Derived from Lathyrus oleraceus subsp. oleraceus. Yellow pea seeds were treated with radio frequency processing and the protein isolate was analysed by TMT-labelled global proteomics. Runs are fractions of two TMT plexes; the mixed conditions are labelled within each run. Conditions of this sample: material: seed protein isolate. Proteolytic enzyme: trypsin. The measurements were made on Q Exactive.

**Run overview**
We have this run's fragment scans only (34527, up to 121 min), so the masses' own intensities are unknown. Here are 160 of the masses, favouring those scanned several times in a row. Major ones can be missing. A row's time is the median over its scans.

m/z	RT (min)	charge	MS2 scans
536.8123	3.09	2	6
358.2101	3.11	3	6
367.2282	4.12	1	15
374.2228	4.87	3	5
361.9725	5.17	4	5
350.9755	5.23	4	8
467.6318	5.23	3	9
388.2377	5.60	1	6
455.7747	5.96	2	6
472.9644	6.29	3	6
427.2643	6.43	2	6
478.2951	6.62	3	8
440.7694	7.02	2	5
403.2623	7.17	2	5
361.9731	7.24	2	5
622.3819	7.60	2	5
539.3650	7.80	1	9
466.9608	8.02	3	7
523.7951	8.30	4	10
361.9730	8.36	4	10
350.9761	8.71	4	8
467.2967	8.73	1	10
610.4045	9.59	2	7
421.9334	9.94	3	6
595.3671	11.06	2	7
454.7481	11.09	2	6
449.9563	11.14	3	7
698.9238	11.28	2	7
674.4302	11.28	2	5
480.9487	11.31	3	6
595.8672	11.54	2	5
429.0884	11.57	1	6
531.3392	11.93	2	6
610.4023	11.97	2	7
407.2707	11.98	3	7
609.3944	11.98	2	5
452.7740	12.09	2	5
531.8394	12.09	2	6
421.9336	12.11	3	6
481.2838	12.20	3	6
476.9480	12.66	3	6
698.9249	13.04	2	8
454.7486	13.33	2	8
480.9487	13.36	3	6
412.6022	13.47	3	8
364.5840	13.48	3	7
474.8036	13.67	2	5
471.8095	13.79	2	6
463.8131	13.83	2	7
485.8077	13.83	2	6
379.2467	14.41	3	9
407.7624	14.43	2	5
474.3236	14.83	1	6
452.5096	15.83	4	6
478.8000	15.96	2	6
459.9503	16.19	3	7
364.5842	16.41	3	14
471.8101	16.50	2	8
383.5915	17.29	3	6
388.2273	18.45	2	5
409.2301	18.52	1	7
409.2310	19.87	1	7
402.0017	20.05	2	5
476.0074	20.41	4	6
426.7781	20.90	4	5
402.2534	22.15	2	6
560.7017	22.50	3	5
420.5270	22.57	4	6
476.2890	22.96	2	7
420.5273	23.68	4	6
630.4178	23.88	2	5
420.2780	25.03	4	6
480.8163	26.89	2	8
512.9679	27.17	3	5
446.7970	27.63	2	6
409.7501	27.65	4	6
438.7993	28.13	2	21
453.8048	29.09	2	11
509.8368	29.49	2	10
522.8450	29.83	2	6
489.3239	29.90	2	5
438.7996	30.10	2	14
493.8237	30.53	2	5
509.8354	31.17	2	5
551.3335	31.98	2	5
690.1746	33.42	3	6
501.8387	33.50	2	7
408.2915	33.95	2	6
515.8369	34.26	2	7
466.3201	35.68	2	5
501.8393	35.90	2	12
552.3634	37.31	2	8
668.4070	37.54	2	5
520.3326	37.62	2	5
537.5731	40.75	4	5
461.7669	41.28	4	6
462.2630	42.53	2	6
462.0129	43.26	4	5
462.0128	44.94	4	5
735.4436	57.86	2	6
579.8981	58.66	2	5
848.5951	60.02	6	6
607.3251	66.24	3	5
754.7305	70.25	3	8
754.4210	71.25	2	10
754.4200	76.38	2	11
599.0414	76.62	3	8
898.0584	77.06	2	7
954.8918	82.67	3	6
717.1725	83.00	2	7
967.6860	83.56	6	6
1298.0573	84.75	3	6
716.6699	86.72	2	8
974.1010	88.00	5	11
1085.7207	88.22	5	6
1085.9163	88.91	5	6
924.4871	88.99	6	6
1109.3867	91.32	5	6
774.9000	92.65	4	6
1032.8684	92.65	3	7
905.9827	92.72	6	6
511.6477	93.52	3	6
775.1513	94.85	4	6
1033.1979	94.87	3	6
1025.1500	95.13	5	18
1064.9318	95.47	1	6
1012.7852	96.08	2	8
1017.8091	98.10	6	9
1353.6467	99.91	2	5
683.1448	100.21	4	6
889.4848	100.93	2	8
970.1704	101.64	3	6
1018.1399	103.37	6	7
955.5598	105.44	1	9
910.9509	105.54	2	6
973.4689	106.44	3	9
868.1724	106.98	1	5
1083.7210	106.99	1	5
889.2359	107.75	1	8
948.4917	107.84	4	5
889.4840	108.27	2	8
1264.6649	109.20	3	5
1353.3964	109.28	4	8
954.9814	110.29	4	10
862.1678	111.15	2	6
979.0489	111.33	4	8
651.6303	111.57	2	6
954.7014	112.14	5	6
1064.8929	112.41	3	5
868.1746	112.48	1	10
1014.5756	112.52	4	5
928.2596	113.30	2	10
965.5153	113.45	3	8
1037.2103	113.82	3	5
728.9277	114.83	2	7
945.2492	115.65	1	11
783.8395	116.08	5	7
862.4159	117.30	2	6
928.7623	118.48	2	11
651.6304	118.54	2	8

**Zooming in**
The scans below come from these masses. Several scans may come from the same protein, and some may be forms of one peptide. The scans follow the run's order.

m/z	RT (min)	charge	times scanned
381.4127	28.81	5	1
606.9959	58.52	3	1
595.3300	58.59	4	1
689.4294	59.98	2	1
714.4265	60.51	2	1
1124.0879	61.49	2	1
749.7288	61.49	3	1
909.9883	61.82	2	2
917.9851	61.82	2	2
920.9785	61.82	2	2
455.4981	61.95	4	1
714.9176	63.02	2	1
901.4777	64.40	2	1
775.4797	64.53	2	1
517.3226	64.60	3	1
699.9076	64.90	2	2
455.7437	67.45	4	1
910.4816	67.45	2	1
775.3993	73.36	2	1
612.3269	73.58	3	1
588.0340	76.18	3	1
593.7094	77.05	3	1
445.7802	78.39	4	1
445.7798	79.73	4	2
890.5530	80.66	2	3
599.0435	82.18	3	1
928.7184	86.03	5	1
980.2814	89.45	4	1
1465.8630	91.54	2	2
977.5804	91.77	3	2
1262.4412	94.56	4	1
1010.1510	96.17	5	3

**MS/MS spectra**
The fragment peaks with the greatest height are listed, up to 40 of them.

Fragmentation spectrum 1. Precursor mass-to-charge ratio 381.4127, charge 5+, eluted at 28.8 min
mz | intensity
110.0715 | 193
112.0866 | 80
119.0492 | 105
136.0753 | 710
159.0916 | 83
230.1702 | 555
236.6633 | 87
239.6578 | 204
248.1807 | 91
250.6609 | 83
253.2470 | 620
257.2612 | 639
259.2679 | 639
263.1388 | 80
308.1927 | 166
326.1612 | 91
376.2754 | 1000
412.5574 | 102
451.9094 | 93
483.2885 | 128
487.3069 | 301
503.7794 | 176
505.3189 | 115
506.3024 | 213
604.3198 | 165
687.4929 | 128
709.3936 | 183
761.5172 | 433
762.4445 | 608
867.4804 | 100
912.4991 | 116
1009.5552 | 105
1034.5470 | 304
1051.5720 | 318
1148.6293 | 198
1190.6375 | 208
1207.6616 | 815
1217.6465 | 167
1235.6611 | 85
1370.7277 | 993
Peptide: [TMT6plex]-RHGEWRPSYEK[TMT6plex] [99%]
Peaks accounted for: 376.2754 y1, 1207.6616 a8, 136.0753 imm. Y, 230.1702 tag ion, 1051.5720 b6, 1034.5470 b6-17, 487.3069 y2-18, 506.3024 b2-17, 1148.6293 b7, 110.0715 imm. H, 709.3936 b4, 1217.6465 b8-18, 505.3189 y2, 412.5574 b8^3, 1235.6611 b8, 159.0916 imm. W, 112.0866 imm. R-17

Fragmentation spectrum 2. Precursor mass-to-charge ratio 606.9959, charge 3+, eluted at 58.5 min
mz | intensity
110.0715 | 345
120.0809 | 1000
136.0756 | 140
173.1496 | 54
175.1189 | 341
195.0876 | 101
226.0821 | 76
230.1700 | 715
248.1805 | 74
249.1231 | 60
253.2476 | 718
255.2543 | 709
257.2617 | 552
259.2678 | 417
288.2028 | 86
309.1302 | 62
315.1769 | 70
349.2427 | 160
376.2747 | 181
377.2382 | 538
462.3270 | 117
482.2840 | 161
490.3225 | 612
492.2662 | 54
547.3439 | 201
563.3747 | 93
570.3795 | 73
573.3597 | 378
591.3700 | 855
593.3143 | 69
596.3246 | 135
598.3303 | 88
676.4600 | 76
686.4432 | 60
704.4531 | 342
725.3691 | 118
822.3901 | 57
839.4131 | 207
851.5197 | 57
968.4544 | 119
Peptide: [TMT6plex]-FLTLFENENGHIR [99%]
Peaks accounted for: 120.0809 imm. F, 591.3700 b3, 230.1700 tag ion, 490.3225 b2, 377.2382 b1, 573.3597 b3-18, 110.0715 imm. H, 704.4531 b4, 175.1189 y1, 839.4131 y7, 482.2840 y4, 349.2427 a1, 596.3246 y5, 968.4544 y8, 725.3691 y6, 462.3270 a2, 195.0876 internal-GH, 563.3747 a3, 288.2028 y2, 676.4600 a4, 309.1302 internal-NGH, 686.4432 b4-18, 822.3901 y7-17, 851.5197 b5

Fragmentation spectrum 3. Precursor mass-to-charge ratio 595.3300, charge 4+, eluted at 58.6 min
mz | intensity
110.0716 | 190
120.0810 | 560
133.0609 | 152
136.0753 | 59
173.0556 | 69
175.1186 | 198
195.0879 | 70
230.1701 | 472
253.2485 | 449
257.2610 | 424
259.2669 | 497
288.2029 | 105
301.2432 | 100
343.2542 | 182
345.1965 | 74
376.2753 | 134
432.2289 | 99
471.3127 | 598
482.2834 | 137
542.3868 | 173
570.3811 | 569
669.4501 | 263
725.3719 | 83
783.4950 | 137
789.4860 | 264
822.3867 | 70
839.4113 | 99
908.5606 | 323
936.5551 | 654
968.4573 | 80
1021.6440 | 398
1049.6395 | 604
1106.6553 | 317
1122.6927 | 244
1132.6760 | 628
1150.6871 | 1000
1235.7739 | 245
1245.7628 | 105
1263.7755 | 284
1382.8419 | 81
Against scan 2, the neutral mass is about 559.33 Da heavier. Shared peaks include scan 2's y1, y2, y4, y6, y7 and y8. Moved by the same mass: that scan's b1 to 936.5551 (b4 here), b2 to 1049.6395 (b5 here), b3 to 1150.6871 (b6 here), b4 to 1263.7755 (b7 here).
Peptide: [TMT6plex]-SN[Deamidated]K[TMT6plex]FLTLFENENGHIR [98%]
Peaks accounted for: 1150.6871 b6, 936.5551 b4, 1132.6760 b6-18, 1049.6395 b5, 120.0810 imm. F, 230.1701 tag ion, 1021.6440 a5, 908.5606 a4, 1263.7755 b7, 789.4860 b3, 1235.7739 a7, 1122.6927 a6, 175.1186 y1, 110.0716 imm. H, 482.2834 y4, 1245.7628 b7-18, 288.2029 y2, 432.2289 b2, 839.4113 y7, 725.3719 y6, 968.4573 y8, 195.0879 internal-GH, 822.3867 y7-17

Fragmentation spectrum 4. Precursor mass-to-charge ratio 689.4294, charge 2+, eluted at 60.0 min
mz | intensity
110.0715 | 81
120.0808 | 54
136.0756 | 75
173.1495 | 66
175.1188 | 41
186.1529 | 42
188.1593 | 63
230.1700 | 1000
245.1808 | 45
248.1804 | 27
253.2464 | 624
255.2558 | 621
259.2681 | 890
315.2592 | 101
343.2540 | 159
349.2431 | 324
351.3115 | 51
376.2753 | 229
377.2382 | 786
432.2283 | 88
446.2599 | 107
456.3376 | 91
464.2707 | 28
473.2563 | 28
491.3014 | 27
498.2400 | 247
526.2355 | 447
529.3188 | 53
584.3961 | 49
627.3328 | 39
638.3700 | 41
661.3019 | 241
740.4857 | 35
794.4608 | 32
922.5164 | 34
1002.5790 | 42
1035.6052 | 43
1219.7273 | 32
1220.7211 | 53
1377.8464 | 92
Peptide: [TMT6plex]-LLQRFDK[TMT6plex] [90%]
Peaks accounted for: 230.1700 tag ion, 376.2753 y1, 343.2540 b1, 315.2592 a1, 456.3376 b2, 120.0808 imm. F, 584.3961 b3, 1035.6052 y6, 1002.5790 b6, 638.3700 y3, 794.4608 y4, 491.3014 y2

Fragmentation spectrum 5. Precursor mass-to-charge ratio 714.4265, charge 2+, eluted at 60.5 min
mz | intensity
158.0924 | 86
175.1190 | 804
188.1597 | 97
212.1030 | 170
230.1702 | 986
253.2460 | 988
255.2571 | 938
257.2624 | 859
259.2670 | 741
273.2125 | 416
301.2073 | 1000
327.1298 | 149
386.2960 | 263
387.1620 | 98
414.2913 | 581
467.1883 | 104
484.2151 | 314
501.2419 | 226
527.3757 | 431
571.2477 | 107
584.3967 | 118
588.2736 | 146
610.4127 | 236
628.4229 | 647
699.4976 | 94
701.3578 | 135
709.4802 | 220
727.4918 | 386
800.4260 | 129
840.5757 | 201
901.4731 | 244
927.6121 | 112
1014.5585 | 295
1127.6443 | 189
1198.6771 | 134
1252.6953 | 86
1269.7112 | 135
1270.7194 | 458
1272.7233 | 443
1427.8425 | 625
Peptide: [TMT6plex]-AILTVLSPNDR [99%]
Peaks accounted for: 301.2073 b1, 230.1702 tag ion, 175.1190 y1, 628.4229 b4, 1427.8425 precursor, 414.2913 b2, 527.3757 b3, 273.2125 a1, 727.4918 b5, 484.2151 y4-17, 1014.5585 y9, 386.2960 a2, 901.4731 y8, 610.4127 b4-18, 501.2419 y4, 709.4802 b5-18, 840.5757 b6, 1127.6443 y10, 212.1030 internal-PN, 327.1298 internal-PND, 588.2736 y5, 701.3578 y6, 800.4260 y7, 927.6121 b7, 571.2477 y5-17, 387.1620 y3-17, 699.4976 a5, 158.0924 y1-17

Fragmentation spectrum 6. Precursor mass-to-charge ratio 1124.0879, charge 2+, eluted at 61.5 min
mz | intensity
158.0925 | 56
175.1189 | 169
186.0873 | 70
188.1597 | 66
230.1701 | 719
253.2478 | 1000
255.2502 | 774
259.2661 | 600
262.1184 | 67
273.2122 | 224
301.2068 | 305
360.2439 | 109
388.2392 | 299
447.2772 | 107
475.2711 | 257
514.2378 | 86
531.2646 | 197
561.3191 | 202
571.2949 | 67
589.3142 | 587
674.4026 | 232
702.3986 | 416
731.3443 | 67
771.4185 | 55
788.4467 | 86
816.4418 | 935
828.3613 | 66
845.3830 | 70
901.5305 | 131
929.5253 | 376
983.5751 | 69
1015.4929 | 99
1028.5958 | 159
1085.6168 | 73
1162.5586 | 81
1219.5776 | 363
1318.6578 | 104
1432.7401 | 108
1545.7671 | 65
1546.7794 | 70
Peptide: [TMT6plex]-ASSNLNLVGFGINAENNQR [99%]
Peaks accounted for: 816.4418 b6, 230.1701 tag ion, 589.3142 b4, 702.3986 b5, 929.5253 b7, 1219.5776 y11, 301.2068 b1, 388.2392 b2, 475.2711 b3, 674.4026 a5, 273.2122 a1, 561.3191 a4, 531.2646 y4, 175.1189 y1, 1028.5958 b8, 901.5305 a7, 360.2439 a2, 447.2772 a3, 1318.6578 y12, 1015.4929 y9, 514.2378 y4-17, 788.4467 a6, 1162.5586 y10, 1085.6168 b9, 845.3830 y7, 1546.7794 y14 iso1, 186.0873 internal-NA, 731.3443 y6, 262.1184 internal-GFG, 828.3613 y7-17, 1545.7671 y14, 158.0925 y1-17

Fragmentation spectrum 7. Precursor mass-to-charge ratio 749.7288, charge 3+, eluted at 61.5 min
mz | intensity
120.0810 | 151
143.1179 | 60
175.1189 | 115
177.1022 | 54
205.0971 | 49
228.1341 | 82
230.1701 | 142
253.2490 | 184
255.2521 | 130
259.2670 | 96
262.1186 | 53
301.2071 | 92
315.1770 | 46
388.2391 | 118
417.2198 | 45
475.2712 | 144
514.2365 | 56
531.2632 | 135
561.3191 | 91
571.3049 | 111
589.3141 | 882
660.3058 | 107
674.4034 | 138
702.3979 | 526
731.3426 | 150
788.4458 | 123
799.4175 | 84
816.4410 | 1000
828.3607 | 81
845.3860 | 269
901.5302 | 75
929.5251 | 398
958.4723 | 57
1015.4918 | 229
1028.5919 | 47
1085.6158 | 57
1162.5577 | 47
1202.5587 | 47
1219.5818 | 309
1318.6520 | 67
Same neutral mass as scan 6, at another charge and at about the same time. Recurring here: scan 6's y1, y4, y6, y7, y9, y10, y11 and y12.
Peptide: [TMT6plex]-ASSNLNLVGFGINAENNQR [99%]
Peaks accounted for: 816.4410 b6, 589.3141 b4, 702.3979 b5, 929.5251 b7, 1219.5818 y11, 845.3860 y7, 1015.4918 y9, 120.0810 imm. F, 731.3426 y6, 475.2712 b3, 230.1701 tag ion, 674.4034 a5, 531.2632 y4, 788.4458 a6, 388.2391 b2, 175.1189 y1, 571.3049 b4-18, 660.3058 y5, 301.2071 b1, 561.3191 a4, 799.4175 b6-17, 228.1341 internal-NL, 828.3607 y7-17, 901.5302 a7, 1318.6520 y12, 958.4723 y8, 1085.6158 b9, 514.2365 y4-17, 177.1022 internal-GF-28, 262.1186 internal-GFG, 205.0971 internal-GF, 1162.5577 y10, 1028.5919 b8, 1202.5587 y11-17, 417.2198 y3

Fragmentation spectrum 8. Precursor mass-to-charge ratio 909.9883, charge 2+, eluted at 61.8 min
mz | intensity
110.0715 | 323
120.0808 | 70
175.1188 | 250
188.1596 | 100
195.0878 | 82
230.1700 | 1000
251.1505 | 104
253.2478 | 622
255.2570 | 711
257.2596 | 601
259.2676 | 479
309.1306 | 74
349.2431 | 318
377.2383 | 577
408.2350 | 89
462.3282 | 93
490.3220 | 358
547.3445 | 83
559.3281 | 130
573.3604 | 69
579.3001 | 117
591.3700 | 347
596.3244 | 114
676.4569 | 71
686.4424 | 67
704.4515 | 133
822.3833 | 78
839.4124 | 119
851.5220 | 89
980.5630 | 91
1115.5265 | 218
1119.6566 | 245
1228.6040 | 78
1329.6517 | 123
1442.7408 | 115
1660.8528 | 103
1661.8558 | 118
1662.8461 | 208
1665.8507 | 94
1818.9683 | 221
The same neutral mass as scan 2, in a different charge state, but 3 min later. Shared peaks include that scan's b1, b2, b3, b4, b5, y1, y5 and y7.
Peptide: [TMT6plex]-FLTLFENENGHIR [99%]
Peaks accounted for: 230.1700 tag ion, 377.2383 b1, 490.3220 b2, 591.3700 b3, 110.0715 imm. H, 349.2431 a1, 175.1188 y1, 1818.9683 precursor, 1115.5265 y9, 704.4515 b4, 1329.6517 y11, 839.4124 y7, 579.3001 y5-17, 1442.7408 y12, 596.3244 y5, 251.1505 internal-HI, 462.3282 a2, 980.5630 b6, 851.5220 b5, 408.2350 y3-17, 195.0878 internal-GH, 1228.6040 y10, 822.3833 y7-17, 309.1306 internal-NGH, 676.4569 a4, 120.0808 imm. F, 573.3604 b3-18, 686.4424 b4-18

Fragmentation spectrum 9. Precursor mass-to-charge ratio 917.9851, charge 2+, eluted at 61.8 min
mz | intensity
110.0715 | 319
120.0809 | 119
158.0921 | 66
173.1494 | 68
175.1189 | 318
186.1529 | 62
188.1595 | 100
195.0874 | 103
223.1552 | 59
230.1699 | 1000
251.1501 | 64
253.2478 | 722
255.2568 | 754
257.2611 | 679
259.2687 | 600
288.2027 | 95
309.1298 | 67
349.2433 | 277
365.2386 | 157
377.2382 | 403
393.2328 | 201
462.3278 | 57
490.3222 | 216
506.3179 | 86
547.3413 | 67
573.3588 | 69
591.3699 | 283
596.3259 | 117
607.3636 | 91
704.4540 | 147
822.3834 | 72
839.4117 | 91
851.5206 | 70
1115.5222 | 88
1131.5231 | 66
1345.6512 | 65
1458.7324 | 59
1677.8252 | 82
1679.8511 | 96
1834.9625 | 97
Peptide: no peptide assigned

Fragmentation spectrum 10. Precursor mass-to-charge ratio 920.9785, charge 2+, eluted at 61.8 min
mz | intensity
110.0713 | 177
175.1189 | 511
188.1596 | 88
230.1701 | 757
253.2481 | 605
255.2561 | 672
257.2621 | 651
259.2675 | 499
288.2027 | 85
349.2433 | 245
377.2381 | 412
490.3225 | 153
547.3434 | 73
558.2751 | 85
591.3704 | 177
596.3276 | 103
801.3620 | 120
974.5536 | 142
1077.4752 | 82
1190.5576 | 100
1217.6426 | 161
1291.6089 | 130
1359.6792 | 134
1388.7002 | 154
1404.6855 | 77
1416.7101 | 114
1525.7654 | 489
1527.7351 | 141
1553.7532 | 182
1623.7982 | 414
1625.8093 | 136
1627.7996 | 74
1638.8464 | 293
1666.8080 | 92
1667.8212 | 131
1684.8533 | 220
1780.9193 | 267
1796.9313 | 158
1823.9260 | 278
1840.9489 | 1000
Relative to scan 2, this peptide measures about 21.98 Da heavier. Recurring here: that scan's b1, b2, b3, y1, y2 and y5.
Peptide: [TMT6plex]-FLTLFENENGHIR + a sodium ion in place of a proton (+21.982 Da) (site open) [90%]
Peaks accounted for: 1840.9489 precursor, 230.1701 tag ion, 175.1189 y1, 1525.7654 a11, 377.2381 b1, 349.2433 a1, 1553.7532 b11, 110.0713 imm. H, 591.3704 b3, 490.3225 b2, 1359.6792 b9, 596.3276 y5, 288.2027 y2

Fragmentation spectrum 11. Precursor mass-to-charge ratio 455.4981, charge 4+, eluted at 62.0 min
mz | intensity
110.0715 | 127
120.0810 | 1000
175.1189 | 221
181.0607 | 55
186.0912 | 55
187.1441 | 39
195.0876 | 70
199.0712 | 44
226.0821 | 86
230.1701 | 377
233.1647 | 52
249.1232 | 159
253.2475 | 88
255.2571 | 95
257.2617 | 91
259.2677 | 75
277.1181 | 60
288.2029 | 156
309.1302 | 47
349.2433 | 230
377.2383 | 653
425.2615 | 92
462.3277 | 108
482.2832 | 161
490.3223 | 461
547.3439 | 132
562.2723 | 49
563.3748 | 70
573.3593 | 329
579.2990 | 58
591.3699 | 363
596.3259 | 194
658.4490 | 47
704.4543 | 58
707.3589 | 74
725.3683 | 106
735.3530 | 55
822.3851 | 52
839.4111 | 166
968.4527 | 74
Same neutral mass as scan 8, in a different charge state and at about the same time. Shared peaks include scan 8's b1, b2, b3, b4, y1, y5 and y7.
Peptide: [TMT6plex]-FLTLFENENGHIR [99%]
Peaks accounted for: 120.0810 imm. F, 377.2383 b1, 490.3223 b2, 230.1701 tag ion, 591.3699 b3, 573.3593 b3-18, 349.2433 a1, 175.1189 y1, 596.3259 y5, 839.4111 y7, 482.2832 y4, 249.1232 internal-FE-28, 288.2029 y2, 110.0715 imm. H, 462.3277 a2, 725.3683 y6, 425.2615 y3, 968.4527 y8, 707.3589 y6-18, 195.0876 internal-GH, 563.3748 a3, 277.1181 internal-FE, 704.4543 b4, 579.2990 y5-17, 822.3851 y7-17, 309.1302 internal-NGH

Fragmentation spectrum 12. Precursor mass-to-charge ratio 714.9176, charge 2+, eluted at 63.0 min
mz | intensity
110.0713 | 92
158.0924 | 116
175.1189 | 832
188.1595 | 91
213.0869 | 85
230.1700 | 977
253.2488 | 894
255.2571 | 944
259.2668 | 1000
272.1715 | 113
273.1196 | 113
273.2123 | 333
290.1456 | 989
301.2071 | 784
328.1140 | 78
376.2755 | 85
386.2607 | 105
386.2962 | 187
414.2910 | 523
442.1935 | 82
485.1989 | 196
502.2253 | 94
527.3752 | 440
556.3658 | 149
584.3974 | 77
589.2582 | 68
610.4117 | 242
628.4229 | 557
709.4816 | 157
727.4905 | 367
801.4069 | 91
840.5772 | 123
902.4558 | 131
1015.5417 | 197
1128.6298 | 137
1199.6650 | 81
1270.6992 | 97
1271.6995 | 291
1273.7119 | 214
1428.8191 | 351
Compared with scan 5, this peptide measures about 0.98 Da heavier. Shared peaks include scan 5's b1, b2, b3, b4, b5, b6 and y1. Shifted by that mass: that scan's y4 to 502.2253, y5 to 589.2582, y7 to 801.4069, y8 to 902.4558, y9 to 1015.5417.
Peptide: [TMT6plex]-AILTVLSPN[Deamidated]DR [99%]
Peaks accounted for: 290.1456 y2, 230.1700 tag ion, 175.1189 y1, 301.2071 b1, 628.4229 b4, 414.2910 b2, 527.3752 b3, 727.4905 b5, 1428.8191 precursor, 273.2123 a1, 610.4117 b4-18, 1015.5417 y9, 485.1989 y4-17, 386.2962 a2, 709.4816 b5-18, 1128.6298 y10, 902.4558 y8, 840.5772 b6, 158.0924 y1-17, 273.1196 y2-17, 502.2253 y4, 801.4069 y7, 213.0869 internal-PN[Deamidated], 328.1140 internal-PN[Deamidated]D, 589.2582 y5

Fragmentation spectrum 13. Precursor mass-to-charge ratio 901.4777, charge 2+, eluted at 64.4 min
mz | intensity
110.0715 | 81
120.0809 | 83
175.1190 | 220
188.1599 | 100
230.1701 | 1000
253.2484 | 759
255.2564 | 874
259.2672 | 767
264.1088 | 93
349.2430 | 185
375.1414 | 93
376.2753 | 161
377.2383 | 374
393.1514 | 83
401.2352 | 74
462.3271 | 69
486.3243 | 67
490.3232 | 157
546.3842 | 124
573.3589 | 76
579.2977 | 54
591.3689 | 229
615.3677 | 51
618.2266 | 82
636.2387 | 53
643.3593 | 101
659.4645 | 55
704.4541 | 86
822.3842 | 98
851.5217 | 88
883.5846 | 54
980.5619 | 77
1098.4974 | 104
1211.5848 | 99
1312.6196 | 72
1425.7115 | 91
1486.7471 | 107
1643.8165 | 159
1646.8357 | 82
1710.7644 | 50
Peptide: [TMT6plex]-FLTLFENEN[Ammonia-loss]GHIR [45%]; [TMT6plex]-FLTLFEN[Ammonia-loss]ENGHIR [25%]; other [30%]
Peaks accounted for, assuming the first: 230.1701 tag ion, 377.2383 b1, 591.3689 b3, 175.1190 y1, 349.2430 a1, 490.3232 b2, 1098.4974 y9, 1211.5848 y10, 822.3842 y7, 1425.7115 y12, 851.5217 b5, 704.4541 b4, 120.0809 imm. F, 110.0715 imm. H, 980.5619 b6, 573.3589 b3-18, 1312.6196 y11, 462.3271 a2, 579.2977 y5

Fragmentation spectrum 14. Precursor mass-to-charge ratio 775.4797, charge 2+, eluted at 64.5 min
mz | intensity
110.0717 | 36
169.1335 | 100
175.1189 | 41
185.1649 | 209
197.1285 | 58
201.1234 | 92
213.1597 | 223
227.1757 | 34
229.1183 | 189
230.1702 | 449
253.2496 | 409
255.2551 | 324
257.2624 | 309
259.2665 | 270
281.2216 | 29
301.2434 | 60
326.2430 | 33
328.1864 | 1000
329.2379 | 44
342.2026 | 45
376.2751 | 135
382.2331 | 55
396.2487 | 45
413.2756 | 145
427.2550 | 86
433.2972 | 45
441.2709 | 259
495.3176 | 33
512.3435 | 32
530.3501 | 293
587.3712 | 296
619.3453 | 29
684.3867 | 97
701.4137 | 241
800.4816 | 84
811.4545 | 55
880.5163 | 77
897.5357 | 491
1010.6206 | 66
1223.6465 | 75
Peptide: LVDLVIPVNGPGK[TMT6plex] [99%]
Peaks accounted for: 328.1864 b3, 897.5357 y7, 230.1702 tag ion, 587.3712 y4, 530.3501 y3, 441.2709 b4, 701.4137 y5, 213.1597 b2, 185.1649 a2, 229.1183 internal-DL, 413.2756 a4, 376.2751 y1, 169.1335 internal-PV-28, 684.3867 y5-17, 201.1234 internal-DL-28, 427.2550 internal-VDLV, 800.4816 y6, 880.5163 y7-17, 1010.6206 y8, 197.1285 internal-PV, 433.2972 y2, 326.2430 internal-LVI

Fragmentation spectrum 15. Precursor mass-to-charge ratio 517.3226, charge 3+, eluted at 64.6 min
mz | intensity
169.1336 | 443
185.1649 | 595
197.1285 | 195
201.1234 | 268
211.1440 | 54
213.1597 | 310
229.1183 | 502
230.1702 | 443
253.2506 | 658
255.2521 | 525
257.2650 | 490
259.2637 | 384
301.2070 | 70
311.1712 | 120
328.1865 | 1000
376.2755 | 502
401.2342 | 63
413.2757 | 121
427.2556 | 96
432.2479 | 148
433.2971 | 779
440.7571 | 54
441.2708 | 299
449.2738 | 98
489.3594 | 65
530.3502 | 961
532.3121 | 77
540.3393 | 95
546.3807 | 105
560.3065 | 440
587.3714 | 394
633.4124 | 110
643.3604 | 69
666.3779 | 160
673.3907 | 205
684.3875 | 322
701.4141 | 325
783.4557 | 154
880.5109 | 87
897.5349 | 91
The same neutral mass as scan 14, in a different charge state and at about the same time. The peaks in common include scan 14's b3, b4, y1, y2, y3, y4, y5 and y7.
Peptide: LVDLVIPVNGPGK[TMT6plex] [99%]
Peaks accounted for: 328.1865 b3, 530.3502 y3, 433.2971 y2, 185.1649 a2, 376.2755 y1, 229.1183 internal-DL, 169.1336 internal-PV-28, 230.1702 tag ion, 587.3714 y4, 701.4141 y5, 684.3875 y5-17, 213.1597 b2, 441.2708 b4, 201.1234 internal-DL-28, 197.1285 internal-PV, 783.4557 y6-17, 413.2757 a4, 311.1712 internal-PVN, 449.2738 y7^2, 427.2556 internal-VDLV, 540.3393 b5, 897.5349 y7, 880.5109 y7-17, 211.1440 internal-IP, 440.7571 y7-17^2

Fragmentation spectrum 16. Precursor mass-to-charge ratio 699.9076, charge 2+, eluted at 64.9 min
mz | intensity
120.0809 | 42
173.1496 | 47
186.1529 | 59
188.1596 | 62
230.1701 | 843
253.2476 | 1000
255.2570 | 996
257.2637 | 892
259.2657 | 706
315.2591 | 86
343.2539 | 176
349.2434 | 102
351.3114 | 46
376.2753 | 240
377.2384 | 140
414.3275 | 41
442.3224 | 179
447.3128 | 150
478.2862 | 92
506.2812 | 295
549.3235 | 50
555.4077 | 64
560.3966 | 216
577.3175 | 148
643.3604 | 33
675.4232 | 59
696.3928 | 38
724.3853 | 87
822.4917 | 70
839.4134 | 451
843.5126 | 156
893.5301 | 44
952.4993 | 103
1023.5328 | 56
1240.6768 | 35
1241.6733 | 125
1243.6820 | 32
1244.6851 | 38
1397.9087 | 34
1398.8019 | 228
Peptide: [TMT6plex]-FEAFDLAK[TMT6plex] [99%]
Peaks accounted for: 230.1701 tag ion, 839.4134 b5, 506.2812 b2, 376.2753 y1, 1398.8019 precursor, 560.3966 y3, 447.3128 y2, 577.3175 b3, 377.2384 b1, 952.4993 b6, 349.2434 a1, 478.2862 a2, 724.3853 b4, 822.4917 y5, 675.4232 y4, 1023.5328 b7, 549.3235 a3, 893.5301 y6, 120.0809 imm. F, 696.3928 a4

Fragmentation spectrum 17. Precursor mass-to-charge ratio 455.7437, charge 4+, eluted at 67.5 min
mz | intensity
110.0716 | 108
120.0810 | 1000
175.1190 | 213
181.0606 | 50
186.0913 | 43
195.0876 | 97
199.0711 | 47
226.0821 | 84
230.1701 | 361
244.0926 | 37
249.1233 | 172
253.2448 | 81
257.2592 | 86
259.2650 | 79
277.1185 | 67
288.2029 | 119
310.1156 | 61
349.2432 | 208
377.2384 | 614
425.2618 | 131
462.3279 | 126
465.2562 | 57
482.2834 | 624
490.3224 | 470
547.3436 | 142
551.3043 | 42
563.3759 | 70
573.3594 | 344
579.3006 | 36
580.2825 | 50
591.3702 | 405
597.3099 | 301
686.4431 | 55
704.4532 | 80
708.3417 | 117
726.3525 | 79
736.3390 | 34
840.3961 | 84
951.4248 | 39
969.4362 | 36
Relative to scan 2, the neutral mass is about 0.98 Da heavier. The peaks in common include that scan's b1, b2, b3, b4, y1, y2 and y4. Moved by the same mass: that scan's y5 to 597.3099, y6 to 726.3525, y7 to 840.3961, y8 to 969.4362.
Peptide: [TMT6plex]-FLTLFENEN[Deamidated]GHIR [99%]
Peaks accounted for: 120.0810 imm. F, 482.2834 y4, 377.2384 b1, 490.3224 b2, 591.3702 b3, 230.1701 tag ion, 573.3594 b3-18, 597.3099 y5, 175.1190 y1, 349.2432 a1, 249.1233 internal-FE-28, 425.2618 y3, 462.3279 a2, 288.2029 y2, 708.3417 y6-18, 110.0716 imm. H, 195.0876 internal-GH, 226.0821 internal-EN-18, 840.3961 y7, 704.4532 b4, 726.3525 y6, 563.3759 a3, 277.1185 internal-FE, 310.1156 internal-N[Deamidated]GH, 465.2562 y4-17, 686.4431 b4-18, 580.2825 y5-17, 951.4248 y8-18, 244.0926 internal-EN, 969.4362 y8

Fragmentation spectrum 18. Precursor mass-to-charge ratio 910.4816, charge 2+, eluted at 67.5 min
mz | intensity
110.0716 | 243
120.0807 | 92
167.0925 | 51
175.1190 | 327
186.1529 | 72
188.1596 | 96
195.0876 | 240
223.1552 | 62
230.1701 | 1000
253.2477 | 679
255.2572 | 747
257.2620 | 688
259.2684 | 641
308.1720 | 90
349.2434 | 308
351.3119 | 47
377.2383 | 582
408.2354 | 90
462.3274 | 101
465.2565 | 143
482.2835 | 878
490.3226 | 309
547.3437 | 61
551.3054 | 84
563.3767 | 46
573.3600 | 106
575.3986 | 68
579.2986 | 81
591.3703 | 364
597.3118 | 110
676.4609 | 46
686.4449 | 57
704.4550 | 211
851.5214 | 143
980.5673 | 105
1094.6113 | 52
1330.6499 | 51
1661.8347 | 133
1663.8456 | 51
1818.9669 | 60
Same neutral mass as scan 17, at another charge and at about the same time. The peaks in common include that scan's b1, b2, b3, b4, y1, y4 and y5.
Peptide: [TMT6plex]-FLTLFENEN[Deamidated]GHIR [99%]
Peaks accounted for: 230.1701 tag ion, 482.2835 y4, 377.2383 b1, 591.3703 b3, 175.1190 y1, 490.3226 b2, 349.2434 a1, 110.0716 imm. H, 195.0876 internal-GH, 704.4550 b4, 465.2565 y4-17, 851.5214 b5, 597.3118 y5, 573.3600 b3-18, 980.5673 b6, 462.3274 a2, 120.0807 imm. F, 308.1720 internal-GHI, 408.2354 y3-17, 686.4449 b4-18, 1094.6113 b7, 167.0925 internal-GH-28, 1330.6499 y11, 676.4609 a4, 563.3767 a3

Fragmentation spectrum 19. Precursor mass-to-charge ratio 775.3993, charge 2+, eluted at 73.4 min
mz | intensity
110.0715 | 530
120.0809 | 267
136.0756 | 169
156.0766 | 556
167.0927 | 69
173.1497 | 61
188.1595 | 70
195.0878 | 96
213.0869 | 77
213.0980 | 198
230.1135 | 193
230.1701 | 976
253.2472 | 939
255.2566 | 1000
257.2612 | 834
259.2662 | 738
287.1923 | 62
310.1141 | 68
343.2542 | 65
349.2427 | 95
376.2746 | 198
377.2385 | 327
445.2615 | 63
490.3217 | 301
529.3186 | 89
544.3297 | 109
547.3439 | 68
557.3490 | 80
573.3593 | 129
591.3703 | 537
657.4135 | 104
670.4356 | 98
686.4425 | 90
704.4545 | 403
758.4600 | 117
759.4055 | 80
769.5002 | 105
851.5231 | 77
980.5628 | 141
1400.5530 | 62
Relative to scan 8, this peptide measures about 269.18 Da lighter. The peaks in common include that scan's b1, b2, b3, b4, b5 and b6.
Peptide: [TMT6plex]-FLTLFENENGH [99%]
Peaks accounted for: 230.1701 tag ion, 156.0766 y1, 591.3703 b3, 110.0715 imm. H, 704.4545 b4, 377.2385 b1, 490.3217 b2, 120.0809 imm. F, 213.0980 y2, 980.5628 b6, 573.3593 b3-18, 195.0878 y2-18, 349.2427 a1, 686.4425 b4-18, 851.5231 b5, 310.1141 y3-17

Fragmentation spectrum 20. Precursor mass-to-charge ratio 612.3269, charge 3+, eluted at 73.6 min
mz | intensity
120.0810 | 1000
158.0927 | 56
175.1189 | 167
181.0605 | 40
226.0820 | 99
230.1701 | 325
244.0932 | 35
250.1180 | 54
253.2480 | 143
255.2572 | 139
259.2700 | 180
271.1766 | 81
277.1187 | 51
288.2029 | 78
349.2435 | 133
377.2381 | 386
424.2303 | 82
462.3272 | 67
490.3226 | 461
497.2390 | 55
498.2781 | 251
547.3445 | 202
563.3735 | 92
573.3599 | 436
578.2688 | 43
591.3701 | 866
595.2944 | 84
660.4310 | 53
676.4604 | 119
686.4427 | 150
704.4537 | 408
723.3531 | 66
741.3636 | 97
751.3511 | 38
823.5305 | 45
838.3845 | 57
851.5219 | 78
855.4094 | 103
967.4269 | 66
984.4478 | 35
Compared with scan 2, the neutral mass is about 15.99 Da heavier. Recurring here: that scan's b1, b2, b3, b4, b5, y1 and y2. Shifted by that mass: that scan's y4 to 498.2781, y6 to 741.3636, y7 to 855.4094, y8 to 984.4478.
Peptide: [TMT6plex]-FLTLFENENGH[Oxidation]IR [75%]; other [25%]
Peaks accounted for: 120.0810 imm. F, 591.3701 b3, 490.3226 b2, 573.3599 b3-18, 704.4537 b4, 377.2381 b1, 230.1701 tag ion, 498.2781 y4, 175.1189 y1, 686.4427 b4-18, 349.2435 a1, 676.4604 a4, 855.4094 y7, 226.0820 internal-EN-18, 741.3636 y6, 563.3735 a3, 595.2944 y5-17, 424.2303 y3-17, 271.1766 y2-17, 851.5219 b5, 288.2029 y2, 462.3272 a2, 723.3531 y6-18, 967.4269 y8-17, 838.3845 y7-17, 158.0927 y1-17, 277.1187 internal-FE, 823.5305 a5, 984.4478 y8, 244.0932 internal-EN

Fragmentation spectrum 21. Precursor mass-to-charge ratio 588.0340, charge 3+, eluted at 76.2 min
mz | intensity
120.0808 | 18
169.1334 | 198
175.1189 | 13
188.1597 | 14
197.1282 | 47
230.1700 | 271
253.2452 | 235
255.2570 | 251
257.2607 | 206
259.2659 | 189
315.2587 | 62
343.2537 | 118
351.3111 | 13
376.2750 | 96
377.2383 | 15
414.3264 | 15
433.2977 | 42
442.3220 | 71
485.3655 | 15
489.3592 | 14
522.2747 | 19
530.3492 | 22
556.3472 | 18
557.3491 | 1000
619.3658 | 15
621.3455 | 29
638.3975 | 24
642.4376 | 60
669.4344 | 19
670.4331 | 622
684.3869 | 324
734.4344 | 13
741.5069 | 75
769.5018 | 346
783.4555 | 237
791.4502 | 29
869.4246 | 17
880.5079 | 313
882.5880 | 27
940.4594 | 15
Relative to scan 15, the neutral mass is about 212.13 Da heavier. Recurring here: that scan's y1, y2 and y3.
Peptide: [TMT6plex]-LVDLVIPVN[Ammonia-loss]GPGK[TMT6plex] [75%]; other [25%]
Peaks accounted for: 557.3491 b3, 670.4331 b4, 769.5018 b5, 684.3869 y5, 880.5079 y7, 230.1700 tag ion, 783.4555 y6, 169.1334 internal-PV-28, 343.2537 b1, 376.2750 y1, 741.5069 a5, 442.3220 b2, 315.2587 a1, 642.4376 a4, 197.1282 internal-PV, 433.2977 y2, 882.5880 b6, 530.3492 y3, 414.3264 a2

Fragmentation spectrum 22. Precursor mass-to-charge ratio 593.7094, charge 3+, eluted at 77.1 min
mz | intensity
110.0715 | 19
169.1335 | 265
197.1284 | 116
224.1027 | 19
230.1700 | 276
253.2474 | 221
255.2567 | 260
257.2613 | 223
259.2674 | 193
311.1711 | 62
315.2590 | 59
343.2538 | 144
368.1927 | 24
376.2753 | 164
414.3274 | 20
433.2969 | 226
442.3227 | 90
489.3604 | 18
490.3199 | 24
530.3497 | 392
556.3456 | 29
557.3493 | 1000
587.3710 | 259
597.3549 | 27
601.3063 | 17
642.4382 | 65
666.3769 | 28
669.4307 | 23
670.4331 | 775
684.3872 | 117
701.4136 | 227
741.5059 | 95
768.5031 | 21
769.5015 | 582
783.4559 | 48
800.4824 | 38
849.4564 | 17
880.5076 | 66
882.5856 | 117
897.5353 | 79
Against scan 15, the neutral mass is about 229.16 Da heavier. Recurring here: that scan's y1, y2, y3, y4, y5 and y7. Moved by the same mass: that scan's b2 to 442.3227, b3 to 557.3493, b4 to 670.4331, b5 to 769.5015.
Peptide: [TMT6plex]-LVDLVIPVNGPGK[TMT6plex] [99%]
Peaks accounted for: 557.3493 b3, 670.4331 b4, 769.5015 b5, 530.3497 y3, 230.1700 tag ion, 169.1335 internal-PV-28, 587.3710 y4, 701.4136 y5, 433.2969 y2, 376.2753 y1, 343.2538 b1, 684.3872 y5-17, 882.5856 b6, 197.1284 internal-PV, 741.5059 a5, 442.3227 b2, 897.5353 y7, 880.5076 y7-17, 642.4382 a4, 311.1711 internal-PVN, 315.2590 a1, 783.4559 y6-17, 800.4824 y6, 368.1927 internal-PVNG, 414.3274 a2

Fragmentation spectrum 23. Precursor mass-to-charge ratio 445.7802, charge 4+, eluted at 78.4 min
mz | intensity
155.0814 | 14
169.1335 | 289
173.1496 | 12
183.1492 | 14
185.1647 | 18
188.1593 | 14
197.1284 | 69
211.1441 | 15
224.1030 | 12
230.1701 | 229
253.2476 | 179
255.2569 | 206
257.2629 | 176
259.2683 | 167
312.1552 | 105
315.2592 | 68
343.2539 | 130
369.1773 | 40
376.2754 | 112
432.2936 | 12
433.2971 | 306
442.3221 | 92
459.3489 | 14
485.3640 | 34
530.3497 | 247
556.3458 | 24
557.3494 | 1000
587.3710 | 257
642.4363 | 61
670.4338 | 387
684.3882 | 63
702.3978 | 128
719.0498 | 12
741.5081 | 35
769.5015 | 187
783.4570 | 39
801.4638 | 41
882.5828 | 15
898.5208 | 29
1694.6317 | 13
Relative to scan 22, the neutral mass is about 0.99 Da heavier. The peaks in common include scan 22's b3, b4, b5, b6, y1, y2, y3 and y4. Moved by the same mass: scan 22's y5 to 702.3978, y6 to 801.4638, y7 to 898.5208.
Peptide: [TMT6plex]-LVDLVIPVN[Deamidated]GPGK[TMT6plex] [99%]
Peaks accounted for: 557.3494 b3, 670.4338 b4, 433.2971 y2, 169.1335 internal-PV-28, 587.3710 y4, 530.3497 y3, 230.1701 tag ion, 769.5015 b5, 343.2539 b1, 702.3978 y5, 376.2754 y1, 312.1552 internal-PVN[Deamidated], 442.3221 b2, 197.1284 internal-PV, 315.2592 a1, 642.4363 a4, 801.4638 y6, 369.1773 internal-PVN[Deamidated]G, 741.5081 a5, 898.5208 y7, 882.5828 b6, 211.1441 internal-IP, 155.0814 internal-GP, 183.1492 internal-IP-28

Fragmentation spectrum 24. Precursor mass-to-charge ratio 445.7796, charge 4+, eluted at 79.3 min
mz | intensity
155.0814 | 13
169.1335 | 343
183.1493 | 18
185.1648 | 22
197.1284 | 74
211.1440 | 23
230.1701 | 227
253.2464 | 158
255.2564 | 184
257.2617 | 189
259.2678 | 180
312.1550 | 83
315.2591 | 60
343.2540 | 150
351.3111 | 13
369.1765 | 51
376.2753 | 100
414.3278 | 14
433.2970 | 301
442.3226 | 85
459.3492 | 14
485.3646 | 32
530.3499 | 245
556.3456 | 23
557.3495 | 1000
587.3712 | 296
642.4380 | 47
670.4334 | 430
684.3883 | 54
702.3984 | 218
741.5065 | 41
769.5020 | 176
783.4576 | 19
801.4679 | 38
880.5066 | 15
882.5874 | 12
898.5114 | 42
The same precursor as scan 23. Shared peaks include that scan's b6, y1, y2, y3, y4, y5, y6 and y7.
Peptide: [TMT6plex]-LVDLVIPVN[Deamidated]GPGK[TMT6plex] [99%]
Peaks accounted for: 557.3495 b3, 670.4334 b4, 169.1335 internal-PV-28, 433.2970 y2, 587.3712 y4, 530.3499 y3, 230.1701 tag ion, 702.3984 y5, 769.5020 b5, 343.2540 b1, 376.2753 y1, 442.3226 b2, 312.1550 internal-PVN[Deamidated], 197.1284 internal-PV, 315.2591 a1, 369.1765 internal-PVN[Deamidated]G, 642.4380 a4, 898.5114 y7, 741.5065 a5, 801.4679 y6, 211.1440 internal-IP, 183.1493 internal-IP-28, 414.3278 a2, 155.0814 internal-GP, 882.5874 b6

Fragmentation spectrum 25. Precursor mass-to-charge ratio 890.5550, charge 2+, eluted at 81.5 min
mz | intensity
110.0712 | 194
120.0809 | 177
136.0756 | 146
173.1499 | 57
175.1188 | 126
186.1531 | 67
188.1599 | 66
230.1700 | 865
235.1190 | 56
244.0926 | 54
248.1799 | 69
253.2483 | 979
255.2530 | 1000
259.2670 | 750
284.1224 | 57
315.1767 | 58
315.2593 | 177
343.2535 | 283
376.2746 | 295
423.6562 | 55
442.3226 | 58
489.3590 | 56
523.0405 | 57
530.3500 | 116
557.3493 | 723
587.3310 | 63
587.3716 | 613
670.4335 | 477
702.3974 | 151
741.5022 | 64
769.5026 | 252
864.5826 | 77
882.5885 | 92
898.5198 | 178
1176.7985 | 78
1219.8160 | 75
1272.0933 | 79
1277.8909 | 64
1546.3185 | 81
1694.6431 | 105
The same neutral mass as scan 23, at another charge, but 3 min later. Recurring here: that scan's b4, b5, b6, y1, y3, y4, y5 and y7.
Peptide: [TMT6plex]-LVDLVIPVN[Deamidated]GPGK[TMT6plex] [99%]
Peaks accounted for: 230.1700 tag ion, 557.3493 b3, 587.3716 y4, 670.4335 b4, 376.2746 y1, 343.2535 b1, 769.5026 b5, 898.5198 y7, 315.2593 a1, 702.3974 y5, 530.3500 y3, 882.5885 b6, 864.5826 b6-18, 741.5022 a5, 442.3226 b2

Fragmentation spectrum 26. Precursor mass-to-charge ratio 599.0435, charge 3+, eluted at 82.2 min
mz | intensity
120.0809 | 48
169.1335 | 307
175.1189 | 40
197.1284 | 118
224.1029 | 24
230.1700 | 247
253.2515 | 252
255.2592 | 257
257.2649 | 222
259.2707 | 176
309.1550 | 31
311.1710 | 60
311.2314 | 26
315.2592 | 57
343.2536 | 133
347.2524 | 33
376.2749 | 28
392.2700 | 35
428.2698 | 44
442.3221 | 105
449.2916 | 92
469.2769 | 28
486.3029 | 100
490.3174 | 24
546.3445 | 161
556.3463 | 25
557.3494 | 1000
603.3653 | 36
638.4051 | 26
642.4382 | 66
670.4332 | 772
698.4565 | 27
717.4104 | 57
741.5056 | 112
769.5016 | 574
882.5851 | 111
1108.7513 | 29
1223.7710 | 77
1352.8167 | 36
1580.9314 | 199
Peptide: [TMT6plex]-LVDLVIPVNGP[Oxidation]GK[TMT6plex] [40%]; other [60%]
Peaks accounted for: 557.3494 b3, 670.4332 b4, 769.5016 b5, 169.1335 internal-PV-28, 230.1700 tag ion, 546.3445 y3, 343.2536 b1, 197.1284 internal-PV, 741.5056 a5, 882.5851 b6, 442.3221 b2, 642.4382 a4, 311.1710 internal-PVN, 717.4104 y5, 315.2592 a1, 603.3653 y4, 376.2749 y1

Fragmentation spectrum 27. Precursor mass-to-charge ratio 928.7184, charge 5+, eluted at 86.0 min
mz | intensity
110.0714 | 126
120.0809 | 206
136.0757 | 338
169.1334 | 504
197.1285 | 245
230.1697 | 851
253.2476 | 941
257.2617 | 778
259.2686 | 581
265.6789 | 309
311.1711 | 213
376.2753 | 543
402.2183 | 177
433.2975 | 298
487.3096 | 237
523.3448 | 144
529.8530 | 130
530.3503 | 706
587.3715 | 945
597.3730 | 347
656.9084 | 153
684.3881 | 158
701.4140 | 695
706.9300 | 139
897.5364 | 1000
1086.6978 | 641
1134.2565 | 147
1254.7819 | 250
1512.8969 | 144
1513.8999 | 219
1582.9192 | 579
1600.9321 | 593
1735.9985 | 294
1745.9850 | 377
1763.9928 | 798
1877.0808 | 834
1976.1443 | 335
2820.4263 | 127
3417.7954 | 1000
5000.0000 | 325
Compared with scan 22, this peptide measures about 2860.45 Da heavier. Shared peaks include scan 22's y1, y2, y3, y4, y5 and y7. Moved by the same mass: that scan's b3 to 3417.7954 (b27 here).
Peptide: [TMT6plex]-GDTIK[TMT6plex]LPAGTTSYLVNQDDEEDLRLVDLVIPVNGPGK[TMT6plex] [90%]
Peaks accounted for: 897.5364 y7, 3417.7954 b27, 587.3715 y4, 230.1697 tag ion, 1877.0808 b14, 1763.9928 b13, 530.3503 y3, 701.4140 y5, 1086.6978 b6, 1600.9321 b12, 1582.9192 b12-18, 376.2753 y1, 169.1334 internal-PV-28, 1745.9850 b13-18, 136.0757 imm. Y, 1976.1443 b15, 265.6789 y3^2, 433.2975 y2, 1735.9985 a13, 1254.7819 b8, 197.1285 internal-PV, 487.3096 b5^2, 1513.8999 b11, 311.1711 internal-PVN, 402.2183 b2, 684.3881 y5-17, 706.9300 b10^2

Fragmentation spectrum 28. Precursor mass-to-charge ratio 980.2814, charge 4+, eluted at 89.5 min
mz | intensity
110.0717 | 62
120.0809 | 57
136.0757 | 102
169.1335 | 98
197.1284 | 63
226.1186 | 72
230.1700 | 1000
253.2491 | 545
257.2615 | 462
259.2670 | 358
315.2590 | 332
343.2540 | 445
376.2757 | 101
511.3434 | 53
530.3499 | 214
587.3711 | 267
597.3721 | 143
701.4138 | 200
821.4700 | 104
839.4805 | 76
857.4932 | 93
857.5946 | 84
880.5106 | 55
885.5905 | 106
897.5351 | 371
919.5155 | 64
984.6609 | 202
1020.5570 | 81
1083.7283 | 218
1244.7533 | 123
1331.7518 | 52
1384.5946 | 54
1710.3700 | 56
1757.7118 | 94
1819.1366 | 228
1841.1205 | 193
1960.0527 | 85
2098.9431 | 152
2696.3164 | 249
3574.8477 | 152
Peptide: [TMT6plex]-LPAGTTSYLVNQDDEEDLRLVDLVIPVNGPGK[TMT6plex] + a sodium ion in place of a proton (+21.982 Da) (site open) [40%]; other [60%]
Peaks accounted for: 230.1700 tag ion, 343.2540 b1, 897.5351 y7, 315.2590 a1, 587.3711 y4, 2696.3164 b22, 1819.1366 y15, 530.3499 y3, 701.4138 y5, 136.0757 imm. Y, 376.2757 y1, 857.4932 b7, 1020.5570 b8, 839.4805 b7-18, 226.1186 internal-PAG, 880.5106 y7-17, 511.3434 b3

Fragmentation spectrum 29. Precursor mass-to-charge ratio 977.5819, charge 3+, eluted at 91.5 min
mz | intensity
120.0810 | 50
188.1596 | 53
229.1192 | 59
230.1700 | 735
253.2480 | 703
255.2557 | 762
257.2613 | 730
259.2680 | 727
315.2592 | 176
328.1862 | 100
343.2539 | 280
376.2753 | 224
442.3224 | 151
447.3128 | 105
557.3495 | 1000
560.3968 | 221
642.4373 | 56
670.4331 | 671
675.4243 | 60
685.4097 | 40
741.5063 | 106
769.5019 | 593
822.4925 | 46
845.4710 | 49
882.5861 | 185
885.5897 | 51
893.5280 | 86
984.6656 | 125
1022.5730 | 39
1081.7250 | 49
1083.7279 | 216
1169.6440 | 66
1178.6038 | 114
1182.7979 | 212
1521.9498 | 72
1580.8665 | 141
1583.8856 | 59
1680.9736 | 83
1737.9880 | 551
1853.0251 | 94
Compared with scan 25, the neutral mass is about 1150.63 Da heavier. Recurring here: that scan's b1, b2, b3, b4, b5, b6 and y1. Moved by the same mass: scan 25's y3 to 1680.9736 (y11 here), y4 to 1737.9880 (y12 here), y5 to 1853.0251 (y13 here).
Peptide: [TMT6plex]-LVDLVIPVN[Deamidated]GPGK[TMT6plex]FEAFDLAK[TMT6plex] [85%]; [TMT6plex]-LVDLVIPVNGPGK[TMT6plex]FEAFDLAK[TMT6plex] as its M+1 isotope [5%]
Peaks accounted for, assuming the first: 557.3495 b3, 230.1700 tag ion, 670.4331 b4, 769.5019 b5, 1737.9880 y12, 343.2539 b1, 376.2753 y1, 560.3968 y3, 882.5861 b6, 315.2592 a1, 442.3224 b2, 741.5063 a5, 447.3128 y2, 328.1862 internal-VDL, 1853.0251 y13, 893.5280 y6, 1680.9736 y11, 1169.6440 y8, 675.4243 y4, 229.1192 internal-DL, 642.4373 a4, 120.0810 imm. F, 822.4925 y5, 1022.5730 y7

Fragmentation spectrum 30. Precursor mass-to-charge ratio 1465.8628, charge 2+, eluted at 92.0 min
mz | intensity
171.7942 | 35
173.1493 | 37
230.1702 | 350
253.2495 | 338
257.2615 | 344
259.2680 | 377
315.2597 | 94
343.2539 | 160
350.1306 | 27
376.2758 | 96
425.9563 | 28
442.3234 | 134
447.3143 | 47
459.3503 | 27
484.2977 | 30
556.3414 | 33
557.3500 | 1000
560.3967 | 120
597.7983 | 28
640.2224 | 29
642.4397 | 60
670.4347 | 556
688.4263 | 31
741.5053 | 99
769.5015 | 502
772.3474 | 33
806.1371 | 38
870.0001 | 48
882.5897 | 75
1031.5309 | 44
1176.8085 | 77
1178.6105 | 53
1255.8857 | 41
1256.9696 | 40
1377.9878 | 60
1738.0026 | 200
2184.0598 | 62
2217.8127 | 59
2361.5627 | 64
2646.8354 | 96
Same neutral mass as scan 29, in a different charge state and at about the same time. The peaks in common include scan 29's b3, b4, b5, b6, y1, y2, y3 and y12.
Peptide: [TMT6plex]-LVDLVIPVN[Deamidated]GPGK[TMT6plex]FEAFDLAK[TMT6plex] [90%]
Peaks accounted for: 557.3500 b3, 670.4347 b4, 769.5015 b5, 230.1702 tag ion, 1738.0026 y12, 343.2539 b1, 442.3234 b2, 560.3967 y3, 741.5053 a5, 376.2758 y1, 315.2597 a1, 882.5897 b6, 642.4397 a4, 447.3143 y2

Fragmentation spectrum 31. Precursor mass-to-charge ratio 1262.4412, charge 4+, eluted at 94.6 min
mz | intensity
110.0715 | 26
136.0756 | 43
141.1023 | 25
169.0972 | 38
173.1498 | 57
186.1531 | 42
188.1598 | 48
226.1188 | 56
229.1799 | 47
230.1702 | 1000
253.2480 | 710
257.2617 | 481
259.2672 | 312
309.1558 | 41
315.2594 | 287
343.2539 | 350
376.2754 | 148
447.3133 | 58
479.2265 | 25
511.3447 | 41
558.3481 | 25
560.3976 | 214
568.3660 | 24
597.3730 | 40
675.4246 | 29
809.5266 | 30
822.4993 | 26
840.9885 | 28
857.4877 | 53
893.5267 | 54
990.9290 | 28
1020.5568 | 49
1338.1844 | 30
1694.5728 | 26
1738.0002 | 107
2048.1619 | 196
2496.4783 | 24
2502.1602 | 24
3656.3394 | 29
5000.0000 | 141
Relative to scan 16, this peptide measures about 3647.94 Da heavier. Shared peaks include that scan's y1, y2, y3, y4, y5 and y6.
Peptide: [TMT6plex]-LPAGTTSYLVNQDDEEDLRLVDLVIPVNGPGK[TMT6plex]FEAFDLAK[TMT6plex] [90%]
Peaks accounted for: 230.1702 tag ion, 343.2539 b1, 315.2594 a1, 560.3976 y3, 2048.1619 y15, 376.2754 y1, 1738.0002 y12, 447.3133 y2, 226.1188 internal-PAG, 893.5267 y6, 857.4877 b7, 1020.5568 b8, 136.0756 imm. Y, 511.3447 b3, 675.4246 y4, 840.9885 y11^2, 822.4993 y5, 568.3660 b4

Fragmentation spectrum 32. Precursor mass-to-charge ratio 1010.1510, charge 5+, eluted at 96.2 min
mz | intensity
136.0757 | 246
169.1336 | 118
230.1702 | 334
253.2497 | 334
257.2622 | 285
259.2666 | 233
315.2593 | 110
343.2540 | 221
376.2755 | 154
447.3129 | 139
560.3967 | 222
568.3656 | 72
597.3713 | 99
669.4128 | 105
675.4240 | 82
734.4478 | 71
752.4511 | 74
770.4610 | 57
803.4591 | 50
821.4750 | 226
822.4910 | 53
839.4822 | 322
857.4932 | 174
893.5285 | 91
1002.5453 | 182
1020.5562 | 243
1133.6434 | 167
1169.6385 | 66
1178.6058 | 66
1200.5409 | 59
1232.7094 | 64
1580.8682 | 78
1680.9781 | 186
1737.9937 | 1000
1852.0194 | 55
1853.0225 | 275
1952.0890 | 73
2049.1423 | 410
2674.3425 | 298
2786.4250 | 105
The same neutral mass as scan 31, at another charge, but 2 min later. The peaks in common include scan 31's b8, y1, y2, y3, y4, y5, y6 and y12.
Peptide: [TMT6plex]-LPAGTTSYLVNQDDEEDLRLVDLVIPVNGPGK[TMT6plex]FEAFDLAK[TMT6plex] [90%]
Peaks accounted for: 1737.9937 y12, 230.1702 tag ion, 839.4822 b7-18, 2674.3425 b22, 136.0757 imm. Y, 1020.5562 b8, 560.3967 y3, 343.2540 b1, 1680.9781 y11, 1002.5453 b8-18, 857.4932 b7, 1133.6434 b9, 376.2755 y1, 447.3129 y2, 315.2593 a1, 669.4128 b5, 893.5285 y6, 675.4240 y4, 752.4511 b6-18, 568.3656 b4, 1169.6385 y8, 1232.7094 b10, 770.4610 b6, 822.4910 y5

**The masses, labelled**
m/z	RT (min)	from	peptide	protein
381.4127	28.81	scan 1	[TMT6plex]-RHGEWRPSYEK[TMT6plex]	cvc (or a close relative)
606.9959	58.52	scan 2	[TMT6plex]-FLTLFENENGHIR	cvc (or a close relative)
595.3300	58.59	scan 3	[TMT6plex]-SN[Deamidated]K[TMT6plex]FLTLFENENGHIR	cvc (or a close relative)
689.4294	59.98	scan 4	[TMT6plex]-LLQRFDK[TMT6plex]	cvc
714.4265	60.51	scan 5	[TMT6plex]-AILTVLSPNDR	cvc (or a close relative)
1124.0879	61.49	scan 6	[TMT6plex]-ASSNLNLVGFGINAENNQR	a variant or close relative of cvc
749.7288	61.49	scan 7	[TMT6plex]-ASSNLNLVGFGINAENNQR	a variant or close relative of cvc
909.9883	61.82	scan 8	[TMT6plex]-FLTLFENENGHIR	cvc (or a close relative)
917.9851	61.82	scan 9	unlabelled	-
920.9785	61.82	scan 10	[TMT6plex]-FLTLFENENGHIR with a sodium ion in place of a proton (+21.982 Da); the site is not settled	cvc (or a close relative)
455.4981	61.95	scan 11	[TMT6plex]-FLTLFENENGHIR	cvc (or a close relative)
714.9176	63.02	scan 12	[TMT6plex]-AILTVLSPN[Deamidated]DR	cvc (or a close relative)
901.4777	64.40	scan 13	[TMT6plex]-FLTLFENEN[Ammonia-loss]GHIR (only a guess)	cvc (or a close relative), if the peptide is right
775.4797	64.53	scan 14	LVDLVIPVNGPGK[TMT6plex]	cvc
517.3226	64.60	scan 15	LVDLVIPVNGPGK[TMT6plex]	cvc
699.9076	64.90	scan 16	[TMT6plex]-FEAFDLAK[TMT6plex]	cvc
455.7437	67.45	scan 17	[TMT6plex]-FLTLFENEN[Deamidated]GHIR	cvc (or a close relative)
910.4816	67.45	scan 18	[TMT6plex]-FLTLFENEN[Deamidated]GHIR	cvc (or a close relative)
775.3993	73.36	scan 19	[TMT6plex]-FLTLFENENGH	cvc (or a close relative)
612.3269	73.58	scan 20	[TMT6plex]-FLTLFENENGH[Oxidation]IR (uncertain)	cvc (or a close relative), if the peptide is right
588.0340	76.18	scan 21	[TMT6plex]-LVDLVIPVN[Ammonia-loss]GPGK[TMT6plex] (uncertain)	cvc, if the peptide is right
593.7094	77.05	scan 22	[TMT6plex]-LVDLVIPVNGPGK[TMT6plex]	cvc
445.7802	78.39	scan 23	[TMT6plex]-LVDLVIPVN[Deamidated]GPGK[TMT6plex]	cvc
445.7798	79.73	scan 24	[TMT6plex]-LVDLVIPVN[Deamidated]GPGK[TMT6plex]	cvc
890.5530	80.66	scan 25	[TMT6plex]-LVDLVIPVN[Deamidated]GPGK[TMT6plex]	cvc
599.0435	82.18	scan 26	[TMT6plex]-LVDLVIPVNGP[Oxidation]GK[TMT6plex] (only a guess)	cvc, if the peptide is right
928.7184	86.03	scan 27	[TMT6plex]-GDTIK[TMT6plex]LPAGTTSYLVNQDDEEDLRLVDLVIPVNGPGK[TMT6plex]	cvc
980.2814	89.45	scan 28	[TMT6plex]-LPAGTTSYLVNQDDEEDLRLVDLVIPVNGPGK[TMT6plex] with a sodium ion in place of a proton (+21.982 Da) (unlocalised) (only a guess)	cvc, if the peptide is right
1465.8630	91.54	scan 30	[TMT6plex]-LVDLVIPVN[Deamidated]GPGK[TMT6plex]FEAFDLAK[TMT6plex]	cvc
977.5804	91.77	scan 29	[TMT6plex]-LVDLVIPVN[Deamidated]GPGK[TMT6plex]FEAFDLAK[TMT6plex]	cvc
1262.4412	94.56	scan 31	[TMT6plex]-LPAGTTSYLVNQDDEEDLRLVDLVIPVNGPGK[TMT6plex]FEAFDLAK[TMT6plex]	cvc
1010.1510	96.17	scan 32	[TMT6plex]-LPAGTTSYLVNQDDEEDLRLVDLVIPVNGPGK[TMT6plex]FEAFDLAK[TMT6plex]	cvc

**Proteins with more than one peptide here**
- Scans 1, 2, 3, 4, 5, 6, 7, 8, 10, 11, 12, 14, 15, 16, 17, 18, 19, 22, 23, 24, 25, 27, 29, 30, 31 and 32: 12 peptides of Convicilin (cvc, Q9M3X6) or of its close relatives. Scans 13, 20, 21, 26 and 28 may belong here too.